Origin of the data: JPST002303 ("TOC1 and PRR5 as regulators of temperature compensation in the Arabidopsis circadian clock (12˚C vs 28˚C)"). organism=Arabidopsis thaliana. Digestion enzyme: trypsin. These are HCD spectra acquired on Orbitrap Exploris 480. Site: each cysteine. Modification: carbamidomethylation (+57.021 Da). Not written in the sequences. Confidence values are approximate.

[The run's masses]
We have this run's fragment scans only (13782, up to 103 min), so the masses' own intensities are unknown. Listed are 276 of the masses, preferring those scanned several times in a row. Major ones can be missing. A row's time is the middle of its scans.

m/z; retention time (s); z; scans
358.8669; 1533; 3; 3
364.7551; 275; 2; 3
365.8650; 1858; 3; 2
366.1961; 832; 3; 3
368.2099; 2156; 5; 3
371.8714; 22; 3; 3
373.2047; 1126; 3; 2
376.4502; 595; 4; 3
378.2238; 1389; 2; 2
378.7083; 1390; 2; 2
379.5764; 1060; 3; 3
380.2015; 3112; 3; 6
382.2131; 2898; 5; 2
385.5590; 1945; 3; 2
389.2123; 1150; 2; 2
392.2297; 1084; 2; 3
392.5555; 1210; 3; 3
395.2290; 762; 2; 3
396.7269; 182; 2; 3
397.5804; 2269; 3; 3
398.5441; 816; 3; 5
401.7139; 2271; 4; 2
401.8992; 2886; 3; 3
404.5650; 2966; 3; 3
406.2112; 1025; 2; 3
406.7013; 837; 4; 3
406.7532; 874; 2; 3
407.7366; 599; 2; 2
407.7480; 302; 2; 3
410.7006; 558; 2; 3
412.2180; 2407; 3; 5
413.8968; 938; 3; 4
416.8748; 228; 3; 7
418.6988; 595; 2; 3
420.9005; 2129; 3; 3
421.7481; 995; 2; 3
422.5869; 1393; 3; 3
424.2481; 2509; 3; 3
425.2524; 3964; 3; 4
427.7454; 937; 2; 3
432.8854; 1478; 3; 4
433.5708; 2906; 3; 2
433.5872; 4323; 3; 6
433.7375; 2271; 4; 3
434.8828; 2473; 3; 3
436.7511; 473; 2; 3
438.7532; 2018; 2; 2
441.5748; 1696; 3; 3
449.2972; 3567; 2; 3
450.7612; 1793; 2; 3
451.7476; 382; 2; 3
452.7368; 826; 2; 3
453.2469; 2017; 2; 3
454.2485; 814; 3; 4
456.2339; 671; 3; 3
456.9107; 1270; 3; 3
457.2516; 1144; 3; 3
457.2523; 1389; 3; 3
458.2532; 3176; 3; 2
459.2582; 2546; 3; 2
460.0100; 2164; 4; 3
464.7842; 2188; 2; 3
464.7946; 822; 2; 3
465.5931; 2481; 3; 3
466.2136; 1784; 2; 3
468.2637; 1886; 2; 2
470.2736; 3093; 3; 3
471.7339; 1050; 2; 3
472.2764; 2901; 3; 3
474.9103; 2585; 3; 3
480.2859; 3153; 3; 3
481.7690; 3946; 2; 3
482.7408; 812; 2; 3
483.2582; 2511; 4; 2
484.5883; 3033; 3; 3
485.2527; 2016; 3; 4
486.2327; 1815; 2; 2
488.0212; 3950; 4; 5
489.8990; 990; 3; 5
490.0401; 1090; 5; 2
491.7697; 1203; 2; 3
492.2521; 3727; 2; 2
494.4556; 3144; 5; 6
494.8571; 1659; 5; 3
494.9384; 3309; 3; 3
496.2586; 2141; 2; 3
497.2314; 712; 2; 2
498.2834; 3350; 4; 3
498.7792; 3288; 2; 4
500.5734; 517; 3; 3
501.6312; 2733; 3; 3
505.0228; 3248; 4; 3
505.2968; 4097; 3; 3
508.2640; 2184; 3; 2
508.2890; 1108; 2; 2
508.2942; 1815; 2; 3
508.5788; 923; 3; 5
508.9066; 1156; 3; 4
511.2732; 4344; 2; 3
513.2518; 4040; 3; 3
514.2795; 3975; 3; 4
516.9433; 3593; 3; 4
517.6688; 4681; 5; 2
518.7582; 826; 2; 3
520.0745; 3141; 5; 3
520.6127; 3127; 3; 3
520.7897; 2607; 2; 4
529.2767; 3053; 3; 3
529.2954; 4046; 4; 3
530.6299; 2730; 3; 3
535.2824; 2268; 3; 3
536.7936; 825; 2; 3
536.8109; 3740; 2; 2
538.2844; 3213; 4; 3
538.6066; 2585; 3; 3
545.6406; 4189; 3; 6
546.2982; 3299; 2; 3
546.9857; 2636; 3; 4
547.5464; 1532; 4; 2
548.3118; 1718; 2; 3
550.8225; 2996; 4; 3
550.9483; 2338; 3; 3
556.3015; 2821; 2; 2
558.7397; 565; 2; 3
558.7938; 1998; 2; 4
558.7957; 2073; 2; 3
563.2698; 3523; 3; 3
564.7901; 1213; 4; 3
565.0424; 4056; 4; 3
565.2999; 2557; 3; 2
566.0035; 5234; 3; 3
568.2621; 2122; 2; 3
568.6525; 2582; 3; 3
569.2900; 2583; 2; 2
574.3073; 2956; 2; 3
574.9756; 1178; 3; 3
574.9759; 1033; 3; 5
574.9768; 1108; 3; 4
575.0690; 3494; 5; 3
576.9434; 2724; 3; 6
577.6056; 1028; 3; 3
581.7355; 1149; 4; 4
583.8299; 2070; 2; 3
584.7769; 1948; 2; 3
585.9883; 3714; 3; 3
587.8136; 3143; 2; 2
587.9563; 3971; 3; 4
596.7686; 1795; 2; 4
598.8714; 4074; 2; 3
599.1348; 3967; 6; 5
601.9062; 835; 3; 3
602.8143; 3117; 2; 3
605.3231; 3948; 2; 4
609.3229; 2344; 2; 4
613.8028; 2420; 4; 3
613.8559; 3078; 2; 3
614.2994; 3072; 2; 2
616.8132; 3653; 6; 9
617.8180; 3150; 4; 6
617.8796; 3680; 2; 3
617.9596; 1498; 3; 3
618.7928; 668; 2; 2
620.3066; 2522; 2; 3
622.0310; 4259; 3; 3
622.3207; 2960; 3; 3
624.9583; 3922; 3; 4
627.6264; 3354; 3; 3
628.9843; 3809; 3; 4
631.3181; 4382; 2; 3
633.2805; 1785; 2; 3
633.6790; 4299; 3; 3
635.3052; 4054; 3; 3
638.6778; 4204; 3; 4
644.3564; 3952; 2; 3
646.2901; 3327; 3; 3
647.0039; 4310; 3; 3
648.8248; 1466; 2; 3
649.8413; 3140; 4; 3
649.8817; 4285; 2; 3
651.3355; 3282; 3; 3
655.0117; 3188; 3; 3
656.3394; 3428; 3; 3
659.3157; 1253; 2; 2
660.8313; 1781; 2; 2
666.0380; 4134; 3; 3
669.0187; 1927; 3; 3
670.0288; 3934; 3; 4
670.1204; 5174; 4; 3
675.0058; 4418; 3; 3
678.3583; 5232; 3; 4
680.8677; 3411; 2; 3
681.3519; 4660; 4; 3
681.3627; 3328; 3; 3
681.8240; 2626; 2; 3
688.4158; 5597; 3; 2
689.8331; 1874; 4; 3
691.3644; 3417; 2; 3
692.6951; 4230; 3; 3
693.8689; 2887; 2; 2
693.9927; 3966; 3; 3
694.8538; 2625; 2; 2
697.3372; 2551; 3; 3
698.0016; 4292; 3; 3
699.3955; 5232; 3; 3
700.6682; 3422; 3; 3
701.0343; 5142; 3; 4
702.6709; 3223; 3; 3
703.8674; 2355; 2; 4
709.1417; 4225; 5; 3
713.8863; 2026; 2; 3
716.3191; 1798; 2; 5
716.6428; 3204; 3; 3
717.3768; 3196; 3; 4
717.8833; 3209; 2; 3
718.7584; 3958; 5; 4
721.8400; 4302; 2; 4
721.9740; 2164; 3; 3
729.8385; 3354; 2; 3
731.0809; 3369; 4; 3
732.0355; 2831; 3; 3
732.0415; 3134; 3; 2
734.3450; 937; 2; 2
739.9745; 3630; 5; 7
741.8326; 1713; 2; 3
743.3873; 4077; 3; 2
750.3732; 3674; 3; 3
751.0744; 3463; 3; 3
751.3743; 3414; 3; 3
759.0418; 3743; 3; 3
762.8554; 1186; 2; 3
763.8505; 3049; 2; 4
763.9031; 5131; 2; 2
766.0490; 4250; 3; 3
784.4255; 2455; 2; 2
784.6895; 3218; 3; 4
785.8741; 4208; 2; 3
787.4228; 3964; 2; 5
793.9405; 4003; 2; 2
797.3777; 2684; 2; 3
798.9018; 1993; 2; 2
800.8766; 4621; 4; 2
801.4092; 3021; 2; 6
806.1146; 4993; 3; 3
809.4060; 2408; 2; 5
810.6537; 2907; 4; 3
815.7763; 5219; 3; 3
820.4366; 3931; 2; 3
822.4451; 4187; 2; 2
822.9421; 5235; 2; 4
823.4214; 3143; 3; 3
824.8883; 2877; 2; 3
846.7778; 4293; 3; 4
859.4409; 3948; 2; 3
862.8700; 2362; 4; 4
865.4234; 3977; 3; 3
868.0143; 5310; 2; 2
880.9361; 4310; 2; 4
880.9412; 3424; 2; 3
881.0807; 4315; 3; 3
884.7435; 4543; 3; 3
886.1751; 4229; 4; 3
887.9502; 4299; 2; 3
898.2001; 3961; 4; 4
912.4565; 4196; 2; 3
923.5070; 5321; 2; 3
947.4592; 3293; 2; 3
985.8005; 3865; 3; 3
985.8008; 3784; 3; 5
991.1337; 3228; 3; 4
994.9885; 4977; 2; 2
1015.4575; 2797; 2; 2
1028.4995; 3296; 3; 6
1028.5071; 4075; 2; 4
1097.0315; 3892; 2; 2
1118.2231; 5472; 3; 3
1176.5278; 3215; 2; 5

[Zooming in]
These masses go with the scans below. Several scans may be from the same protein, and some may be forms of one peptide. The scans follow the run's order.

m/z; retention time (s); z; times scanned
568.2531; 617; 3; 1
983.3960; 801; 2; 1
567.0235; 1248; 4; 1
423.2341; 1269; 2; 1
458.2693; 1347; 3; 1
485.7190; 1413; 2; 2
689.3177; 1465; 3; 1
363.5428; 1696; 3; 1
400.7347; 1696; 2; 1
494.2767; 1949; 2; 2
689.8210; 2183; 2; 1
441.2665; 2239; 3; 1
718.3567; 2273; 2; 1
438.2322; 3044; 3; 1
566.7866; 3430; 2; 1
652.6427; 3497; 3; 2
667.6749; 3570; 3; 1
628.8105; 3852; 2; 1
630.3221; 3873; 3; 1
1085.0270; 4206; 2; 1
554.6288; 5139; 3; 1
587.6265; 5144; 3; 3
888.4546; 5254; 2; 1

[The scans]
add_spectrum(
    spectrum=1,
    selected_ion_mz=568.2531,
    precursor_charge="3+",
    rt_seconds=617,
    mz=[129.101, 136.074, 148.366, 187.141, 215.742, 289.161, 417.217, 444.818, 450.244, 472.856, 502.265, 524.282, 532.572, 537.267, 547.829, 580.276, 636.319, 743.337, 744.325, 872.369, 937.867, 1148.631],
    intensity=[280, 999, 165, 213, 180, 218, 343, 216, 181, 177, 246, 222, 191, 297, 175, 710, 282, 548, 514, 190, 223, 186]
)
Explained peaks: 136.074 -> imm(Y) | 289.161 -> y2 | 417.217 -> y3 | 580.276 -> y4 | 743.337 -> y5 | 744.325 -> b6 | 872.369 -> y6
Peptide candidates:
- QRDETNSEYYQNR (0.90)

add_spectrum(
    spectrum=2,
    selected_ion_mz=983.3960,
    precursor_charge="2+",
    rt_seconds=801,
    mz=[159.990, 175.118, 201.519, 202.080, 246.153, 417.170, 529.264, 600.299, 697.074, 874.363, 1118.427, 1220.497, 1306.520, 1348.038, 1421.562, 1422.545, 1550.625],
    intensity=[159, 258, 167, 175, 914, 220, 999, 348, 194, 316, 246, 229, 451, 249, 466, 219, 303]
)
Explained peaks: 175.118 -> y1 | 202.080 -> b2 | 246.153 -> y2 | 417.170 -> b5 | 529.264 -> y5 | 600.299 -> y6 | 874.363 -> y8 | 1118.427 -> y10 | 1306.520 -> y12 | 1421.562 -> y13
Peptide candidates:
- NSSGAQDSTDECNAPADAR (0.90)

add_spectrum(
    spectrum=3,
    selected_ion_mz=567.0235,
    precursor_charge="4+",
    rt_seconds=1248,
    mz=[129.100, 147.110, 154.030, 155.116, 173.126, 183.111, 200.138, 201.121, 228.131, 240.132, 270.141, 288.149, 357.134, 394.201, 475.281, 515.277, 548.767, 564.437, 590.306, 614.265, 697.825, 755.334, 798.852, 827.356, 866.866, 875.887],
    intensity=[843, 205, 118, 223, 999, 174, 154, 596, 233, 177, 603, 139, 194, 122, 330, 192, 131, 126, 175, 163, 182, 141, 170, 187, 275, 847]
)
Explained peaks: 129.100 -> y1-H2O | 147.110 -> y1 | 173.126 -> a2 | 183.111 -> b2-H2O | 200.138 -> y2-H2O | 201.121 -> b2 | 228.131 -> int LN | 270.141 -> b3-H2O | 288.149 -> b3 | 357.134 -> int PGSD | 475.281 -> y4 | 515.277 -> b5 | 590.306 -> y5 | 614.265 -> int PGSDEK | 697.825 -> y12++ | 755.334 -> y13++ | 798.852 -> y14++ | 827.356 -> y15++ | 875.887 -> y16++
Peptide candidates:
- LSSLNPGSDEKTEETSDEKAK (0.90)

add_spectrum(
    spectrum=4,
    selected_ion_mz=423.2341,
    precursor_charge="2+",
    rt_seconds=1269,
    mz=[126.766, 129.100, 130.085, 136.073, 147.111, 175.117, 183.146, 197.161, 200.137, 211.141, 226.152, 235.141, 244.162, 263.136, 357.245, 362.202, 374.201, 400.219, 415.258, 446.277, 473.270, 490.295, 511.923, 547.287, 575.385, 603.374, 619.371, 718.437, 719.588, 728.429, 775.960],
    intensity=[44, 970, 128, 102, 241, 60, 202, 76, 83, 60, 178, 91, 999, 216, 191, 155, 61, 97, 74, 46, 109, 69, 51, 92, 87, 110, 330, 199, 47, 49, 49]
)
Explained peaks: none made
Peptide candidates: not identified

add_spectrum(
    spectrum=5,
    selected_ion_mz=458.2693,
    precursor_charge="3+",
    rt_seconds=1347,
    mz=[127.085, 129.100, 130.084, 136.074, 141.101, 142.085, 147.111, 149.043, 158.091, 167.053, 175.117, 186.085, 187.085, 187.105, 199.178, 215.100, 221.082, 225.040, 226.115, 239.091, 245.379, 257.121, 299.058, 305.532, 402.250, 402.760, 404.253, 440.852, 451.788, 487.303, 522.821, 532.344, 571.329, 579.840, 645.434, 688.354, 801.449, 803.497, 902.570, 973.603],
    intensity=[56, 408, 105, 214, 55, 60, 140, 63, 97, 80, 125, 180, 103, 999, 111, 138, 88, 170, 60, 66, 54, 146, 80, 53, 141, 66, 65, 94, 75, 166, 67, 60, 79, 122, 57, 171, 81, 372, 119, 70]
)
Explained peaks: 158.091 -> y1-NH3 | 175.117 -> y1 | 186.085 -> int NA | 187.105 -> a2 | 215.100 -> b2 | 257.121 -> int NAA | 402.250 -> y7++ | 404.253 -> y3 | 451.788 -> y8++ | 487.303 -> y9++ | 522.821 -> y10++ | 532.344 -> y4 | 571.329 -> y11-NH3++ | 579.840 -> y11++ | 645.434 -> y5 | 803.497 -> y7 | 902.570 -> y8 | 973.603 -> y9
Peptide candidates:
- DVNAAVGTIKTKR (0.99)

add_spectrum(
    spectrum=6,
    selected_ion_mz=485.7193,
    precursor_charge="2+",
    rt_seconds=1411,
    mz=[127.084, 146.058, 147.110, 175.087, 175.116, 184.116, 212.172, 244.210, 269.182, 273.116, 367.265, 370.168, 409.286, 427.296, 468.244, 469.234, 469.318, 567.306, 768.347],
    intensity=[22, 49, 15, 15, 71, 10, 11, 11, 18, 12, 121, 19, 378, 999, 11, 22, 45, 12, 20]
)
Explained peaks: 175.087 -> a2 | 175.116 -> y1 | 768.347 -> y6
Peptide candidates:
- AMEEFTSR (0.90)

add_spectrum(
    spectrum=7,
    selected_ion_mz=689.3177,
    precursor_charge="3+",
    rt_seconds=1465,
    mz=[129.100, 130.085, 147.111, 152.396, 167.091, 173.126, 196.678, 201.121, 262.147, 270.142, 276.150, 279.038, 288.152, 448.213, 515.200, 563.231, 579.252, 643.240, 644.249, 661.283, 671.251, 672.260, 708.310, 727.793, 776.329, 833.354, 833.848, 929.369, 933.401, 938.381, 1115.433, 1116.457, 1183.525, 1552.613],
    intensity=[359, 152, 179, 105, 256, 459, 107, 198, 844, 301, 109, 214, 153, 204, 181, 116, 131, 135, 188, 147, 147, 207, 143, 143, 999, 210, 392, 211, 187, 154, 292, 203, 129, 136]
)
Relative to scan 3, the neutral mass is about 199.13 Da lighter. Recurring here: scan 3's b2, b3 and y1. Moved by the same mass, divided by the ion's charge: scan 3's y4 to 276.150 (y2 here), y15++ to 727.793 (y13++ here), y16++ to 776.329 (y14++ here).
Explained peaks: 129.100 -> y1-H2O | 130.085 -> y1-NH3 | 147.111 -> y1 | 173.126 -> a2 | 201.121 -> b2 | 270.142 -> b3-H2O | 276.150 -> y2 | 288.152 -> b3 | 579.252 -> y5 | 708.310 -> y6 | 727.793 -> y13++ | 776.329 -> y14++ | 833.354 -> y15++ | 933.401 -> y17++ | 938.381 -> y8
Peptide candidates:
- LSSLNPGSDEKTEETSDEK (0.90)

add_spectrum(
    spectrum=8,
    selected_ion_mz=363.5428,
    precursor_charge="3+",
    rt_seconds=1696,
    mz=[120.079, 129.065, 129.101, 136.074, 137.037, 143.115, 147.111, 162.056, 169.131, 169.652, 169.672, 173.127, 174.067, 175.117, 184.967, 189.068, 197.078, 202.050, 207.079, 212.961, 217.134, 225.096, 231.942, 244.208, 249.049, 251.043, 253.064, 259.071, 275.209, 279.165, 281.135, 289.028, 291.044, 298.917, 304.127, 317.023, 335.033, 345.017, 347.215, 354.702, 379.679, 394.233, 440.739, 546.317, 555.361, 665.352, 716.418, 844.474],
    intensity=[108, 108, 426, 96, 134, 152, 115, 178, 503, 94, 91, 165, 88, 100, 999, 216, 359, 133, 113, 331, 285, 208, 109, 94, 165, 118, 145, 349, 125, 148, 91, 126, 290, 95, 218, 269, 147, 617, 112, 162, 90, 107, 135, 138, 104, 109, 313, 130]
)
Explained peaks: 129.101 -> y1-H2O | 147.111 -> y1 | 217.134 -> a2 | 275.209 -> y2 | 394.233 -> y8++ | 546.317 -> y5 | 716.418 -> y7 | 844.474 -> y9
Peptide candidates:
- LMGAGLDGVKK (0.90)

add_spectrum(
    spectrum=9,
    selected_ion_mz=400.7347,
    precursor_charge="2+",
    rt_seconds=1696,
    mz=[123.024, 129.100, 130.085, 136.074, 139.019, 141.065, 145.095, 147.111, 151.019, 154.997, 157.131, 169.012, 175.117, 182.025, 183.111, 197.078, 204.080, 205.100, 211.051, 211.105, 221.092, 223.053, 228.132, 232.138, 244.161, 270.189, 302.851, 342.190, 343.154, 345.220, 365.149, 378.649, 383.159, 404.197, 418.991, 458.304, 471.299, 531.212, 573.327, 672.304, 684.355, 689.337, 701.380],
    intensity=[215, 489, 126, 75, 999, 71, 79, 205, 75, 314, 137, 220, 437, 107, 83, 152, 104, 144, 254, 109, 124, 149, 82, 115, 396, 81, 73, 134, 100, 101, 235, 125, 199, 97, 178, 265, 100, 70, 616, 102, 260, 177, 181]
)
Explained peaks: 175.117 -> y1 | 211.105 -> b2-NH3 | 228.132 -> b2 | 232.138 -> y2 | 342.190 -> y6-H2O++ | 343.154 -> b3 | 345.220 -> y3 | 458.304 -> y4 | 573.327 -> y5 | 684.355 -> y6-NH3 | 701.380 -> y6
Peptide candidates:
- VQDLLGR (0.99)

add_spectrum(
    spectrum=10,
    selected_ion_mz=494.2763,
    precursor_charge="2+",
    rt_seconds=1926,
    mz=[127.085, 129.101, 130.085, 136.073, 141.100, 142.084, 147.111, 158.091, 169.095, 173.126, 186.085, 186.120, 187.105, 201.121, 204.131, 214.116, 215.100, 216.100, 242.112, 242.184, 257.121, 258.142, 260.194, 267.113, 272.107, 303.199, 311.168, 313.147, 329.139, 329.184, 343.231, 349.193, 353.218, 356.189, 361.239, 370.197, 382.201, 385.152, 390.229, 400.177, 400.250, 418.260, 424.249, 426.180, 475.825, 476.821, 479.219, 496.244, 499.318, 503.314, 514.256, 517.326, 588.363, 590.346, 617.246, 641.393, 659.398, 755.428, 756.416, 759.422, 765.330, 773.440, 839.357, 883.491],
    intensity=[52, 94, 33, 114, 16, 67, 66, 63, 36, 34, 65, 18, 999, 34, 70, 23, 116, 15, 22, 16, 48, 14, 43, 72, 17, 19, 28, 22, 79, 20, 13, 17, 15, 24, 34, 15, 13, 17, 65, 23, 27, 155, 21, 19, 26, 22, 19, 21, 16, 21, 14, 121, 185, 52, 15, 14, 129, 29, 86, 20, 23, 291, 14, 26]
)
Compared with scan 5, this peptide measures about 385.25 Da lighter. Recurring here: scan 5's b2. Shifted by that mass: that scan's y5 to 260.194 (y2 here), y7 to 418.260 (y4 here), y8 to 517.326 (y5 here), y9 to 588.363 (y6 here).
Explained peaks: 129.101 -> y1-H2O | 130.085 -> y1-NH3 | 147.111 -> y1 | 158.091 -> int NA-CO | 186.085 -> int NA | 186.120 -> int VN-CO | 187.105 -> a2 | 214.116 -> int VN | 215.100 -> b2 | 242.184 -> y2-H2O | 257.121 -> int NAA | 258.142 -> int VGT | 260.194 -> y2 | 329.139 -> b3 | 343.231 -> y3-H2O | 356.189 -> int VNAA | 361.239 -> y3 | 400.177 -> b4 | 400.250 -> y4-H2O | 418.260 -> y4 | 499.318 -> y5-H2O | 517.326 -> y5 | 588.363 -> y6 | 641.393 -> y7-H2O | 659.398 -> y7 | 755.428 -> y8-H2O | 756.416 -> y8-NH3 | 773.440 -> y8
Peptide candidates:
- DVNAAVGTIK (0.99)

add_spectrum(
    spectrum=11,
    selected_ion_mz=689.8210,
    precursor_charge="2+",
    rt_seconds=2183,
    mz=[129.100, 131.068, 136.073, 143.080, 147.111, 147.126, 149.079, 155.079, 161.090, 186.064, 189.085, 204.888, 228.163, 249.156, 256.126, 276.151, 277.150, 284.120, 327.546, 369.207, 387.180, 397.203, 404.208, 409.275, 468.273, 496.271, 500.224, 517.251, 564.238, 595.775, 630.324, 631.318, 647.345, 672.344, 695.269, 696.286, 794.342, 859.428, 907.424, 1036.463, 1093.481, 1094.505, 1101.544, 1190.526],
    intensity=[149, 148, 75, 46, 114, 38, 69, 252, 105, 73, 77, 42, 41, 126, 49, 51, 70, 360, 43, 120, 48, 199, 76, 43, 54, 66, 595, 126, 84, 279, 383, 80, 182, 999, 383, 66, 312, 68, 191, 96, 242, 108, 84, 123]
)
Explained peaks: 129.100 -> y1-H2O | 147.111 -> y1 | 161.090 -> a2 | 189.085 -> b2 | 256.126 -> int TPG | 276.151 -> y2 | 284.120 -> int PGE | 387.180 -> y3-NH3 | 397.203 -> int PGEL | 404.208 -> y3 | 496.271 -> int PGELV | 564.238 -> y4 | 595.775 -> y10++ | 695.269 -> y5 | 794.342 -> y6 | 907.424 -> y7 | 1036.463 -> y8 | 1093.481 -> y9 | 1190.526 -> y10
Peptide candidates:
- STPGELVMCQEK (0.99)

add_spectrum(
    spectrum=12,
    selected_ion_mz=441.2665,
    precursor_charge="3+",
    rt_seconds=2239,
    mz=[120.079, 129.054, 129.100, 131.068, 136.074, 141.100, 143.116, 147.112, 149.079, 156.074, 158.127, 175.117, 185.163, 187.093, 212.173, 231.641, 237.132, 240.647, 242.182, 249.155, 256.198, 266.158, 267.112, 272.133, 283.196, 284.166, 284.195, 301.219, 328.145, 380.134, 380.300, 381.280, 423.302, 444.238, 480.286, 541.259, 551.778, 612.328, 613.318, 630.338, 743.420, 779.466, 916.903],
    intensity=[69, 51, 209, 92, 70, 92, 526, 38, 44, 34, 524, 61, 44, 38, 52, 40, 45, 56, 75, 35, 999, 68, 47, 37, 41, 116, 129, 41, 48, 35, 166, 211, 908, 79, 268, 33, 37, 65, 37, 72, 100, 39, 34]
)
Explained peaks: 129.100 -> y1-H2O | 147.112 -> y1 | 240.647 -> y4++ | 266.158 -> y2-H2O | 284.166 -> y2 | 328.145 -> b3-NH3 | 444.238 -> b4 | 480.286 -> y4 | 612.328 -> b6-H2O | 613.318 -> b6-NH3 | 630.338 -> b6 | 743.420 -> b7 | 779.466 -> y7
Peptide candidates:
- KTDVVSLVPVHK (0.90)

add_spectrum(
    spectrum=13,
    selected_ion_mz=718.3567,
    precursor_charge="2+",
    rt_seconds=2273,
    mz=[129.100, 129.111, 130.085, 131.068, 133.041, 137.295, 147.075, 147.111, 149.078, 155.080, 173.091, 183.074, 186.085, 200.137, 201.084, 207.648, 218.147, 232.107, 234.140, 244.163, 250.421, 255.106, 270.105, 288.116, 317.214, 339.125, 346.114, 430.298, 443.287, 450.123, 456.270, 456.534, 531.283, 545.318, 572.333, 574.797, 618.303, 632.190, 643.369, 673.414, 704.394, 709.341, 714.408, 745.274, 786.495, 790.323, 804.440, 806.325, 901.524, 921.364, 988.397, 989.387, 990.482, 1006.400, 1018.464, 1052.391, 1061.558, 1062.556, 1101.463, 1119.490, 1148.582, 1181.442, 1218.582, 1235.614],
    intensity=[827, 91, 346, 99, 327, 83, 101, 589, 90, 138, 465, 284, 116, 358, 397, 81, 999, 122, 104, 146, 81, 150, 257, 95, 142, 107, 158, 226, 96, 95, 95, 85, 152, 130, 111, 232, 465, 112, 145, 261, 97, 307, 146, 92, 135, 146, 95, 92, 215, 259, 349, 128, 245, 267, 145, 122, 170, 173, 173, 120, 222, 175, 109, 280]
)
Explained peaks: 129.100 -> y1-H2O | 130.085 -> y1-NH3 | 133.041 -> imm(C(cam)) | 147.111 -> y1 | 173.091 -> a2 | 183.074 -> b2-H2O | 200.137 -> y2-H2O | 201.084 -> b2 | 218.147 -> y2 | 270.105 -> b3-H2O | 288.116 -> b3 | 317.214 -> y3 | 430.298 -> y4 | 450.123 -> int SSCD | 531.283 -> y9++ | 545.318 -> y5 | 574.797 -> y10++ | 618.303 -> y11++ | 632.190 -> b6-H2O | 673.414 -> y6 | 709.341 -> prec-H2O++ | 745.274 -> b7-H2O | 786.495 -> y7 | 901.524 -> y8 | 988.397 -> b9-H2O | 989.387 -> b9-NH3 | 1006.400 -> b9 | 1061.558 -> y9 | 1062.556 -> y9 13C | 1101.463 -> b10-H2O | 1119.490 -> b10 | 1148.582 -> y10 | 1218.582 -> y11-NH3 | 1235.614 -> y11
Peptide candidates:
- EASSCDLKDLVAK (0.99)
Likely interfering peptide: SSSERGGEMMECVAAEAKPK (3+, m/z 718.66): 244.163 -> y2 | 572.333 -> y5 | 643.369 -> y6 | 714.408 -> y7 | 790.323 -> b8 | 921.364 -> b9 | 1181.442 -> b11

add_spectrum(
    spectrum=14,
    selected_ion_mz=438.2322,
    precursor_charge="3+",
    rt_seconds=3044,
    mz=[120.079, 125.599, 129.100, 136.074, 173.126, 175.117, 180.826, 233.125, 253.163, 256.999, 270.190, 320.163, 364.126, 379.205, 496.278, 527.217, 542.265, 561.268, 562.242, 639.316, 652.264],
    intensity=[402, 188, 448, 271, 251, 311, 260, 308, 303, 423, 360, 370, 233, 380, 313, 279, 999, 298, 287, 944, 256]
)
Explained peaks: 120.079 -> imm(F) | 136.074 -> imm(Y) | 175.117 -> y1 | 320.163 -> y5++ | 379.205 -> y3 | 542.265 -> y4 | 561.268 -> b5 | 639.316 -> y5
Peptide candidates:
- NKFGNLPYGFR (0.99)

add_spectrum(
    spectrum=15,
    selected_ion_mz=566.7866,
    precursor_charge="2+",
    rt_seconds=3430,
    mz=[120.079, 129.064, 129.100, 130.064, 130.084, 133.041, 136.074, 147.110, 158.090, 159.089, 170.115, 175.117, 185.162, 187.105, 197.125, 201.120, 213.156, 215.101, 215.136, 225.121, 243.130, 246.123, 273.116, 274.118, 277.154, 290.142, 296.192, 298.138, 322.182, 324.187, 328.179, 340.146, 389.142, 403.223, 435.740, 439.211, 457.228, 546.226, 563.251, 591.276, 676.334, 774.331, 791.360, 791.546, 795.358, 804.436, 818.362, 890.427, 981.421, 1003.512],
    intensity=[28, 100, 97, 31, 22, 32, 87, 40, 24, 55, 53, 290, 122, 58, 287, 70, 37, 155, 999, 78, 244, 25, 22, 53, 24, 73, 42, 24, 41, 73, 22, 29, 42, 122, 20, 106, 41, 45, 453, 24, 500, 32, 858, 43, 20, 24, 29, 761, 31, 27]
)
Explained peaks: 133.041 -> imm(C(cam)) | 158.090 -> y1-NH3 | 175.117 -> y1 | 185.162 -> int IV-CO | 187.105 -> int VD-CO | 213.156 -> int IV | 215.101 -> int VD | 215.136 -> a2 | 225.121 -> b2-H2O | 243.130 -> b2 | 246.123 -> int LC-CO | 273.116 -> y2-NH3 | 274.118 -> int LC | 290.142 -> y2 | 324.187 -> b3-H2O | 328.179 -> int IVD | 389.142 -> int DLC | 403.223 -> y3 | 439.211 -> b4-H2O | 457.228 -> b4 | 546.226 -> y4-NH3 | 563.251 -> y4 | 676.334 -> y5 | 774.331 -> y6-NH3 | 791.360 -> y6 | 890.427 -> y7 | 1003.512 -> y8
Peptide candidates:
- EIVDLCLDR (0.99)

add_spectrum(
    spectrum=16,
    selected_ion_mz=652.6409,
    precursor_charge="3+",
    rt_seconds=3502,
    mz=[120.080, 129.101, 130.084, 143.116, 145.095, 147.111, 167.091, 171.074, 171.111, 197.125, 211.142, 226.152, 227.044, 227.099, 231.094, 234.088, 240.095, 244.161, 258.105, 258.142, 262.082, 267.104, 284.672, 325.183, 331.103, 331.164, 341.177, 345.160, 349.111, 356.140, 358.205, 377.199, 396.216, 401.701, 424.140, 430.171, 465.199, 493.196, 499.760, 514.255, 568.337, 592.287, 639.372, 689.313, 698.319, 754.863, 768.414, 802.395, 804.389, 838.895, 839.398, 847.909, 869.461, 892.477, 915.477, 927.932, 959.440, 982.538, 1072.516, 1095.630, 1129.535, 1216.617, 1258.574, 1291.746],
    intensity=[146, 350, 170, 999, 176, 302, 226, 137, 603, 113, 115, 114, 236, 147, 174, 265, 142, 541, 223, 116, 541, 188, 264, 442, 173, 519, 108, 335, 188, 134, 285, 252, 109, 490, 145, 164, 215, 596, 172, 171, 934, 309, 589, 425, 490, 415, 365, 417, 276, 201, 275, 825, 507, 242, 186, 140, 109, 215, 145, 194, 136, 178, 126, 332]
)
Explained peaks: 129.101 -> y1-H2O | 130.084 -> y1-NH3 | 147.111 -> y1 | 592.287 -> y11-H2O++ | 689.313 -> y13-H2O++ | 698.319 -> b7 | 838.895 -> b17-H2O++ | 839.398 -> b17-H2O++ 13C | 847.909 -> b17++ | 1258.574 -> y12
Peptide candidates:
- DPPPPGHGHHPPSQAANDK (0.55)
- TCSFDM(ox)KIHDVERSSK (0.10)
More than one sequence is compatible with the scan.

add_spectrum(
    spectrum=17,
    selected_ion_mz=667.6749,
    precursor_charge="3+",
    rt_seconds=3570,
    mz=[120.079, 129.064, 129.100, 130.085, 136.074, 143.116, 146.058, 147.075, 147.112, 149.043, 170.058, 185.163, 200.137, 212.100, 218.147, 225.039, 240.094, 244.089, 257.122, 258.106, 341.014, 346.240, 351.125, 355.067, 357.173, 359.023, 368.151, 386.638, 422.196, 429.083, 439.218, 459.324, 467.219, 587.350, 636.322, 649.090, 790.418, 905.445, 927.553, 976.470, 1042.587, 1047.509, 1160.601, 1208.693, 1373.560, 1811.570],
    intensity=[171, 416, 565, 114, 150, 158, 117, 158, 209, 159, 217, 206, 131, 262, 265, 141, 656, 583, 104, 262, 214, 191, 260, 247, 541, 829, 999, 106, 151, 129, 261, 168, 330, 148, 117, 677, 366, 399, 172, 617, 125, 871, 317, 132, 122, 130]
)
Explained peaks: 129.100 -> y1-H2O | 130.085 -> y1-NH3 | 147.112 -> y1 | 200.137 -> y2-H2O | 218.147 -> y2 | 240.094 -> b2-H2O | 258.106 -> b2 | 346.240 -> y3 | 357.173 -> int IDQ | 368.151 -> b3-H2O | 459.324 -> y4 | 467.219 -> b4-H2O | 636.322 -> y12-NH3++ | 790.418 -> y7 | 905.445 -> y8 | 1047.509 -> y10 | 1160.601 -> y11
Peptide candidates:
- EQQVIDQLAADSEDLKAK (0.90)

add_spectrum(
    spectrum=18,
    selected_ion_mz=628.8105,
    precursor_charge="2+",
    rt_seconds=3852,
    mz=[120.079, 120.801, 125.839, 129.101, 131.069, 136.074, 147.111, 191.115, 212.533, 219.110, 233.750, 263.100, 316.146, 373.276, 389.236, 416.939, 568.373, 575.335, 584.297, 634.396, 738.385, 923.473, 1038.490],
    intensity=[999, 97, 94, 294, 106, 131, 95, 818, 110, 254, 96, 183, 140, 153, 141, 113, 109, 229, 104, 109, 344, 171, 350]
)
Explained peaks: 120.079 -> imm(F) | 129.101 -> y1-H2O | 136.074 -> imm(Y) | 147.111 -> y1 | 191.115 -> a2 | 219.110 -> b2 | 263.100 -> int FD | 316.146 -> int SDL | 373.276 -> y3 | 575.335 -> y5 | 923.473 -> y8 | 1038.490 -> y9
Peptide candidates:
- AFDNAYSDLLK (0.99)

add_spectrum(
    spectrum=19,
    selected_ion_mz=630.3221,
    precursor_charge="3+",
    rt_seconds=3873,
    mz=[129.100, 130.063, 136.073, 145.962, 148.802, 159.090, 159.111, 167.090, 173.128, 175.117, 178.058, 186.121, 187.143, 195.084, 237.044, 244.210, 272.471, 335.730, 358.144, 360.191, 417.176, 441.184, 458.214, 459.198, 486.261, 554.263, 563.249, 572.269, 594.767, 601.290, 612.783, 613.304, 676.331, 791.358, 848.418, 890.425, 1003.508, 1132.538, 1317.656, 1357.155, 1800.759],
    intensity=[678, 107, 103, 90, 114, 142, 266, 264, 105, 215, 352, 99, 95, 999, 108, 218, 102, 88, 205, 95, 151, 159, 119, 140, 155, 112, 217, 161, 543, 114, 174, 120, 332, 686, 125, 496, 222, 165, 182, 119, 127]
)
Relative to scan 15, this peptide measures about 756.39 Da heavier. The peaks in common include that scan's y1, y4, y5, y6, y7 and y8.
Explained peaks: 136.073 -> imm(Y) | 167.090 -> a2 | 175.117 -> y1 | 195.084 -> b2 | 358.144 -> b3 | 441.184 -> b4-H2O | 554.263 -> b5-H2O | 563.249 -> y4 | 572.269 -> b5 | 676.331 -> y5 | 791.358 -> y6 | 890.425 -> y7 | 1003.508 -> y8 | 1132.538 -> y9 | 1317.656 -> y11
Peptide candidates:
- GHYTIGKEIVDLCLDR (0.90)

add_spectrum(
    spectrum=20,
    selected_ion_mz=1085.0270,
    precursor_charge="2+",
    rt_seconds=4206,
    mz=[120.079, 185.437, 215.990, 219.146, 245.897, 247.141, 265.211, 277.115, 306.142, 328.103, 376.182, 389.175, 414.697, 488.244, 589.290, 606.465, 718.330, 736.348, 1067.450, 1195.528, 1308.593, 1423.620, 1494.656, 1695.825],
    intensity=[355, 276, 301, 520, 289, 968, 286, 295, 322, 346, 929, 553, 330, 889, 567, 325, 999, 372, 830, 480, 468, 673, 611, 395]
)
Explained peaks: 120.079 -> imm(F) | 219.146 -> a2 | 247.141 -> b2 | 277.115 -> int FE | 376.182 -> b3 | 1067.450 -> y9 | 1195.528 -> y10 | 1308.593 -> y11 | 1423.620 -> y12 | 1494.656 -> y13
Peptide candidates:
- VFEVSLADLQGDEDNAYRK (0.90)

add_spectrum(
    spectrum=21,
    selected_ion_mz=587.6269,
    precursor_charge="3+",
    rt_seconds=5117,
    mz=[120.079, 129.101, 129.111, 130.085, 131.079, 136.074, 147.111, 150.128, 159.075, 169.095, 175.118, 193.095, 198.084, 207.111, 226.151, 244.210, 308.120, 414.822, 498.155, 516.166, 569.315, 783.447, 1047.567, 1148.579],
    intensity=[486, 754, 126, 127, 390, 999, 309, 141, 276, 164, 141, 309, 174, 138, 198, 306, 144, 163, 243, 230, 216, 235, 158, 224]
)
Explained peaks: none made
Peptide candidates: unassigned

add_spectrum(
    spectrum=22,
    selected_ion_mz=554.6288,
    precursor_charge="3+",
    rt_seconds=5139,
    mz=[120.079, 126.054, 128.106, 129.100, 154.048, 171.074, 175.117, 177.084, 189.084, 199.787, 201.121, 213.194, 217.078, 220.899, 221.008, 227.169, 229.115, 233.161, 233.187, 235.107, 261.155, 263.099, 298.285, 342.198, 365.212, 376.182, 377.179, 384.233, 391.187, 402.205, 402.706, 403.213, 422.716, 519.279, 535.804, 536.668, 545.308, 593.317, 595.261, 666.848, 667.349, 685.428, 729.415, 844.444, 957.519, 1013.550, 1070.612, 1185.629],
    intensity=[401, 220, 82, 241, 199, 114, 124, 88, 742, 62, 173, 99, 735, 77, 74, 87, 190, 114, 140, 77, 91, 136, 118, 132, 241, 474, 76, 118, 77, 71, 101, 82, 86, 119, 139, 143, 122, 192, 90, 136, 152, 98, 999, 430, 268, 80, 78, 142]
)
Explained peaks: 120.079 -> imm(F) | 175.117 -> y1 | 189.084 -> a2 | 201.121 -> int DL-CO | 217.078 -> b2 | 229.115 -> int DL | 233.161 -> int LF-CO | 261.155 -> int LF | 263.099 -> int FD | 342.198 -> int DLL | 365.212 -> y6++ | 376.182 -> int LFD | 391.187 -> y3 | 422.716 -> y7++ | 519.279 -> y4 | 535.804 -> y9++ | 593.317 -> y10++ | 666.848 -> y11++ | 667.349 -> y11++ 13C | 729.415 -> y6 | 844.444 -> y7 | 957.519 -> y8 | 1070.612 -> y9 | 1185.629 -> y10
Peptide candidates:
- SELFDLLDPLKSER (0.99)

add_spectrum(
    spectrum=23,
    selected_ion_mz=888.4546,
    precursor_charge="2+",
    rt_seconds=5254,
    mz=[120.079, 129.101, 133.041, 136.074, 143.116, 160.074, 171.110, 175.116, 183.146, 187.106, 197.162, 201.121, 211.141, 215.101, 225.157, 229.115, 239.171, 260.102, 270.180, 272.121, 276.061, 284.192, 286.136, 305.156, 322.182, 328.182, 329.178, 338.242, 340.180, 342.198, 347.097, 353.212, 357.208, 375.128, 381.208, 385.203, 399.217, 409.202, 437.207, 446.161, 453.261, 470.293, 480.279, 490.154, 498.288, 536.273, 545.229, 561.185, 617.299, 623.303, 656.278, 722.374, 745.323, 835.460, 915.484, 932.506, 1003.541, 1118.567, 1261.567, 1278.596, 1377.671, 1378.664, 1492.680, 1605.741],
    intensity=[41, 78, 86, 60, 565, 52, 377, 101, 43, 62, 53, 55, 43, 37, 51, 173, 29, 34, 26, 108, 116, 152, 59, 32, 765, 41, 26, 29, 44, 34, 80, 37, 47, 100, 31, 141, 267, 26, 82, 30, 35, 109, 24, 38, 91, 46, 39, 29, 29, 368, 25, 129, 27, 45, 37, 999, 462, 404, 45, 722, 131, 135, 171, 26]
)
Explained peaks: 120.079 -> imm(F) | 133.041 -> imm(C(cam)) | 143.116 -> a2 | 171.110 -> b2 | 175.116 -> y1 | 183.146 -> int PL-CO | 187.106 -> int VS | 201.121 -> int LD-CO | 211.141 -> int PL | 215.101 -> int DV | 229.115 -> int LD | 260.102 -> int VC | 276.061 -> int CD | 284.192 -> b3 | 305.156 -> y2-NH3 | 322.182 -> y2 | 328.182 -> int LDV | 342.198 -> int ILD | 347.097 -> int CDA | 375.128 -> int DVC | 381.208 -> b4-H2O | 399.217 -> b4 | 437.207 -> y3 | 446.161 -> int VCDA | 470.293 -> a5 | 480.279 -> b5-H2O | 490.154 -> int DVCD | 498.288 -> b5 | 536.273 -> y4 | 623.303 -> y5 | 722.374 -> y6 | 835.460 -> y7 | 915.484 -> y8-NH3 | 932.506 -> y8 | 1003.541 -> y9 | 1118.567 -> y10 | 1261.567 -> y11-NH3 | 1278.596 -> y11 | 1377.671 -> y12 | 1378.664 -> y12 13C | 1492.680 -> y13
Peptide candidates:
- GILDVCDAPLVSVDFR (0.99)

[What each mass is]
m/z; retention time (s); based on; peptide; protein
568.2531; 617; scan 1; QRDETNSEYYQNR; PPI1
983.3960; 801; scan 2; NSSGAQDSTDECNAPADAR; GBF-interacting protein 1 N-terminal domain-containing protein (Q9LVK1)
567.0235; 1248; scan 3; LSSLNPGSDEKTEETSDEKAK; HHL1
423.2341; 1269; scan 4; unknown; -
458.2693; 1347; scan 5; DVNAAVGTIKTKR; TUBA2 (or a close relative)
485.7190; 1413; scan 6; AMEEFTSR; WIT1/2 N-terminal helical bundle domain-containing protein (A0A178VW20)
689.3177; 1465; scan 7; LSSLNPGSDEKTEETSDEK; HHL1
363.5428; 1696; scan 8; LMGAGLDGVKK; PPI1
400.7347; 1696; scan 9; VQDLLGR; BXL1
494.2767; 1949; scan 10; DVNAAVGTIK; TUBA2 (or a close relative)
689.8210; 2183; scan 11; STPGELVMCQEK; rpoC1
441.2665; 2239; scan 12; KTDVVSLVPVHK; REC1
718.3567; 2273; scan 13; EASSCDLKDLVAK; RPS3AA
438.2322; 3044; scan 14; NKFGNLPYGFR; REC1 (or a close relative)
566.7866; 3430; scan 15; EIVDLCLDR; TUBA2 (or a close relative)
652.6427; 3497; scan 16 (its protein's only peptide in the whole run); DPPPPGHGHHPPSQAANDK (uncertain); Transmembrane protein (A0MDM2), if the peptide is right (rests on one peptide)
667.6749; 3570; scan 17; EQQVIDQLAADSEDLKAK; REC1
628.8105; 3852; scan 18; AFDNAYSDLLK; REC1
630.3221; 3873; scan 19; GHYTIGKEIVDLCLDR; TUBA2 (or a close relative)
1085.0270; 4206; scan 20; VFEVSLADLQGDEDNAYRK; RPS3AA
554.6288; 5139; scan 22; SELFDLLDPLKSER; PPI1
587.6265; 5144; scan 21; unknown; -
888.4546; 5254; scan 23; GILDVCDAPLVSVDFR; GAPB

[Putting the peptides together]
- Scans 1, 8 and 22: 3 peptides of Proton pump-interactor 1 (PPI1, O23144). These scans cover residues 125-138, 246-256 and 306-318 of its 612 residues.
- Scans 3 and 7: 2 peptides of Protein HHL1, chloroplastic (HHL1, Q8LDL0). These scans cover residues 210-230 of its 231 residues.
- Scans 5, 10, 15 and 19: 4 peptides of Tubulin alpha-2 chain (TUBA2, B9DGT7). These scans cover residues 106-121 and 327-339 of its 450 residues. Each could also come from a close relative.
- Scans 12, 14, 17 and 18: 4 peptides of Protein REDUCED CHLOROPLAST COVERAGE 1 (REC1, F4HS99). These scans cover residues 255-265, 271-281, 852-863 and 1527-1544 of its 1797 residues. 1 of the peptides could also come from a close relative.
- Scans 13 and 20: 2 peptides of Small ribosomal subunit protein eS1z (RPS3AA, Q9CAV0). These scans cover residues 65-83 and 175-187 of its 262 residues.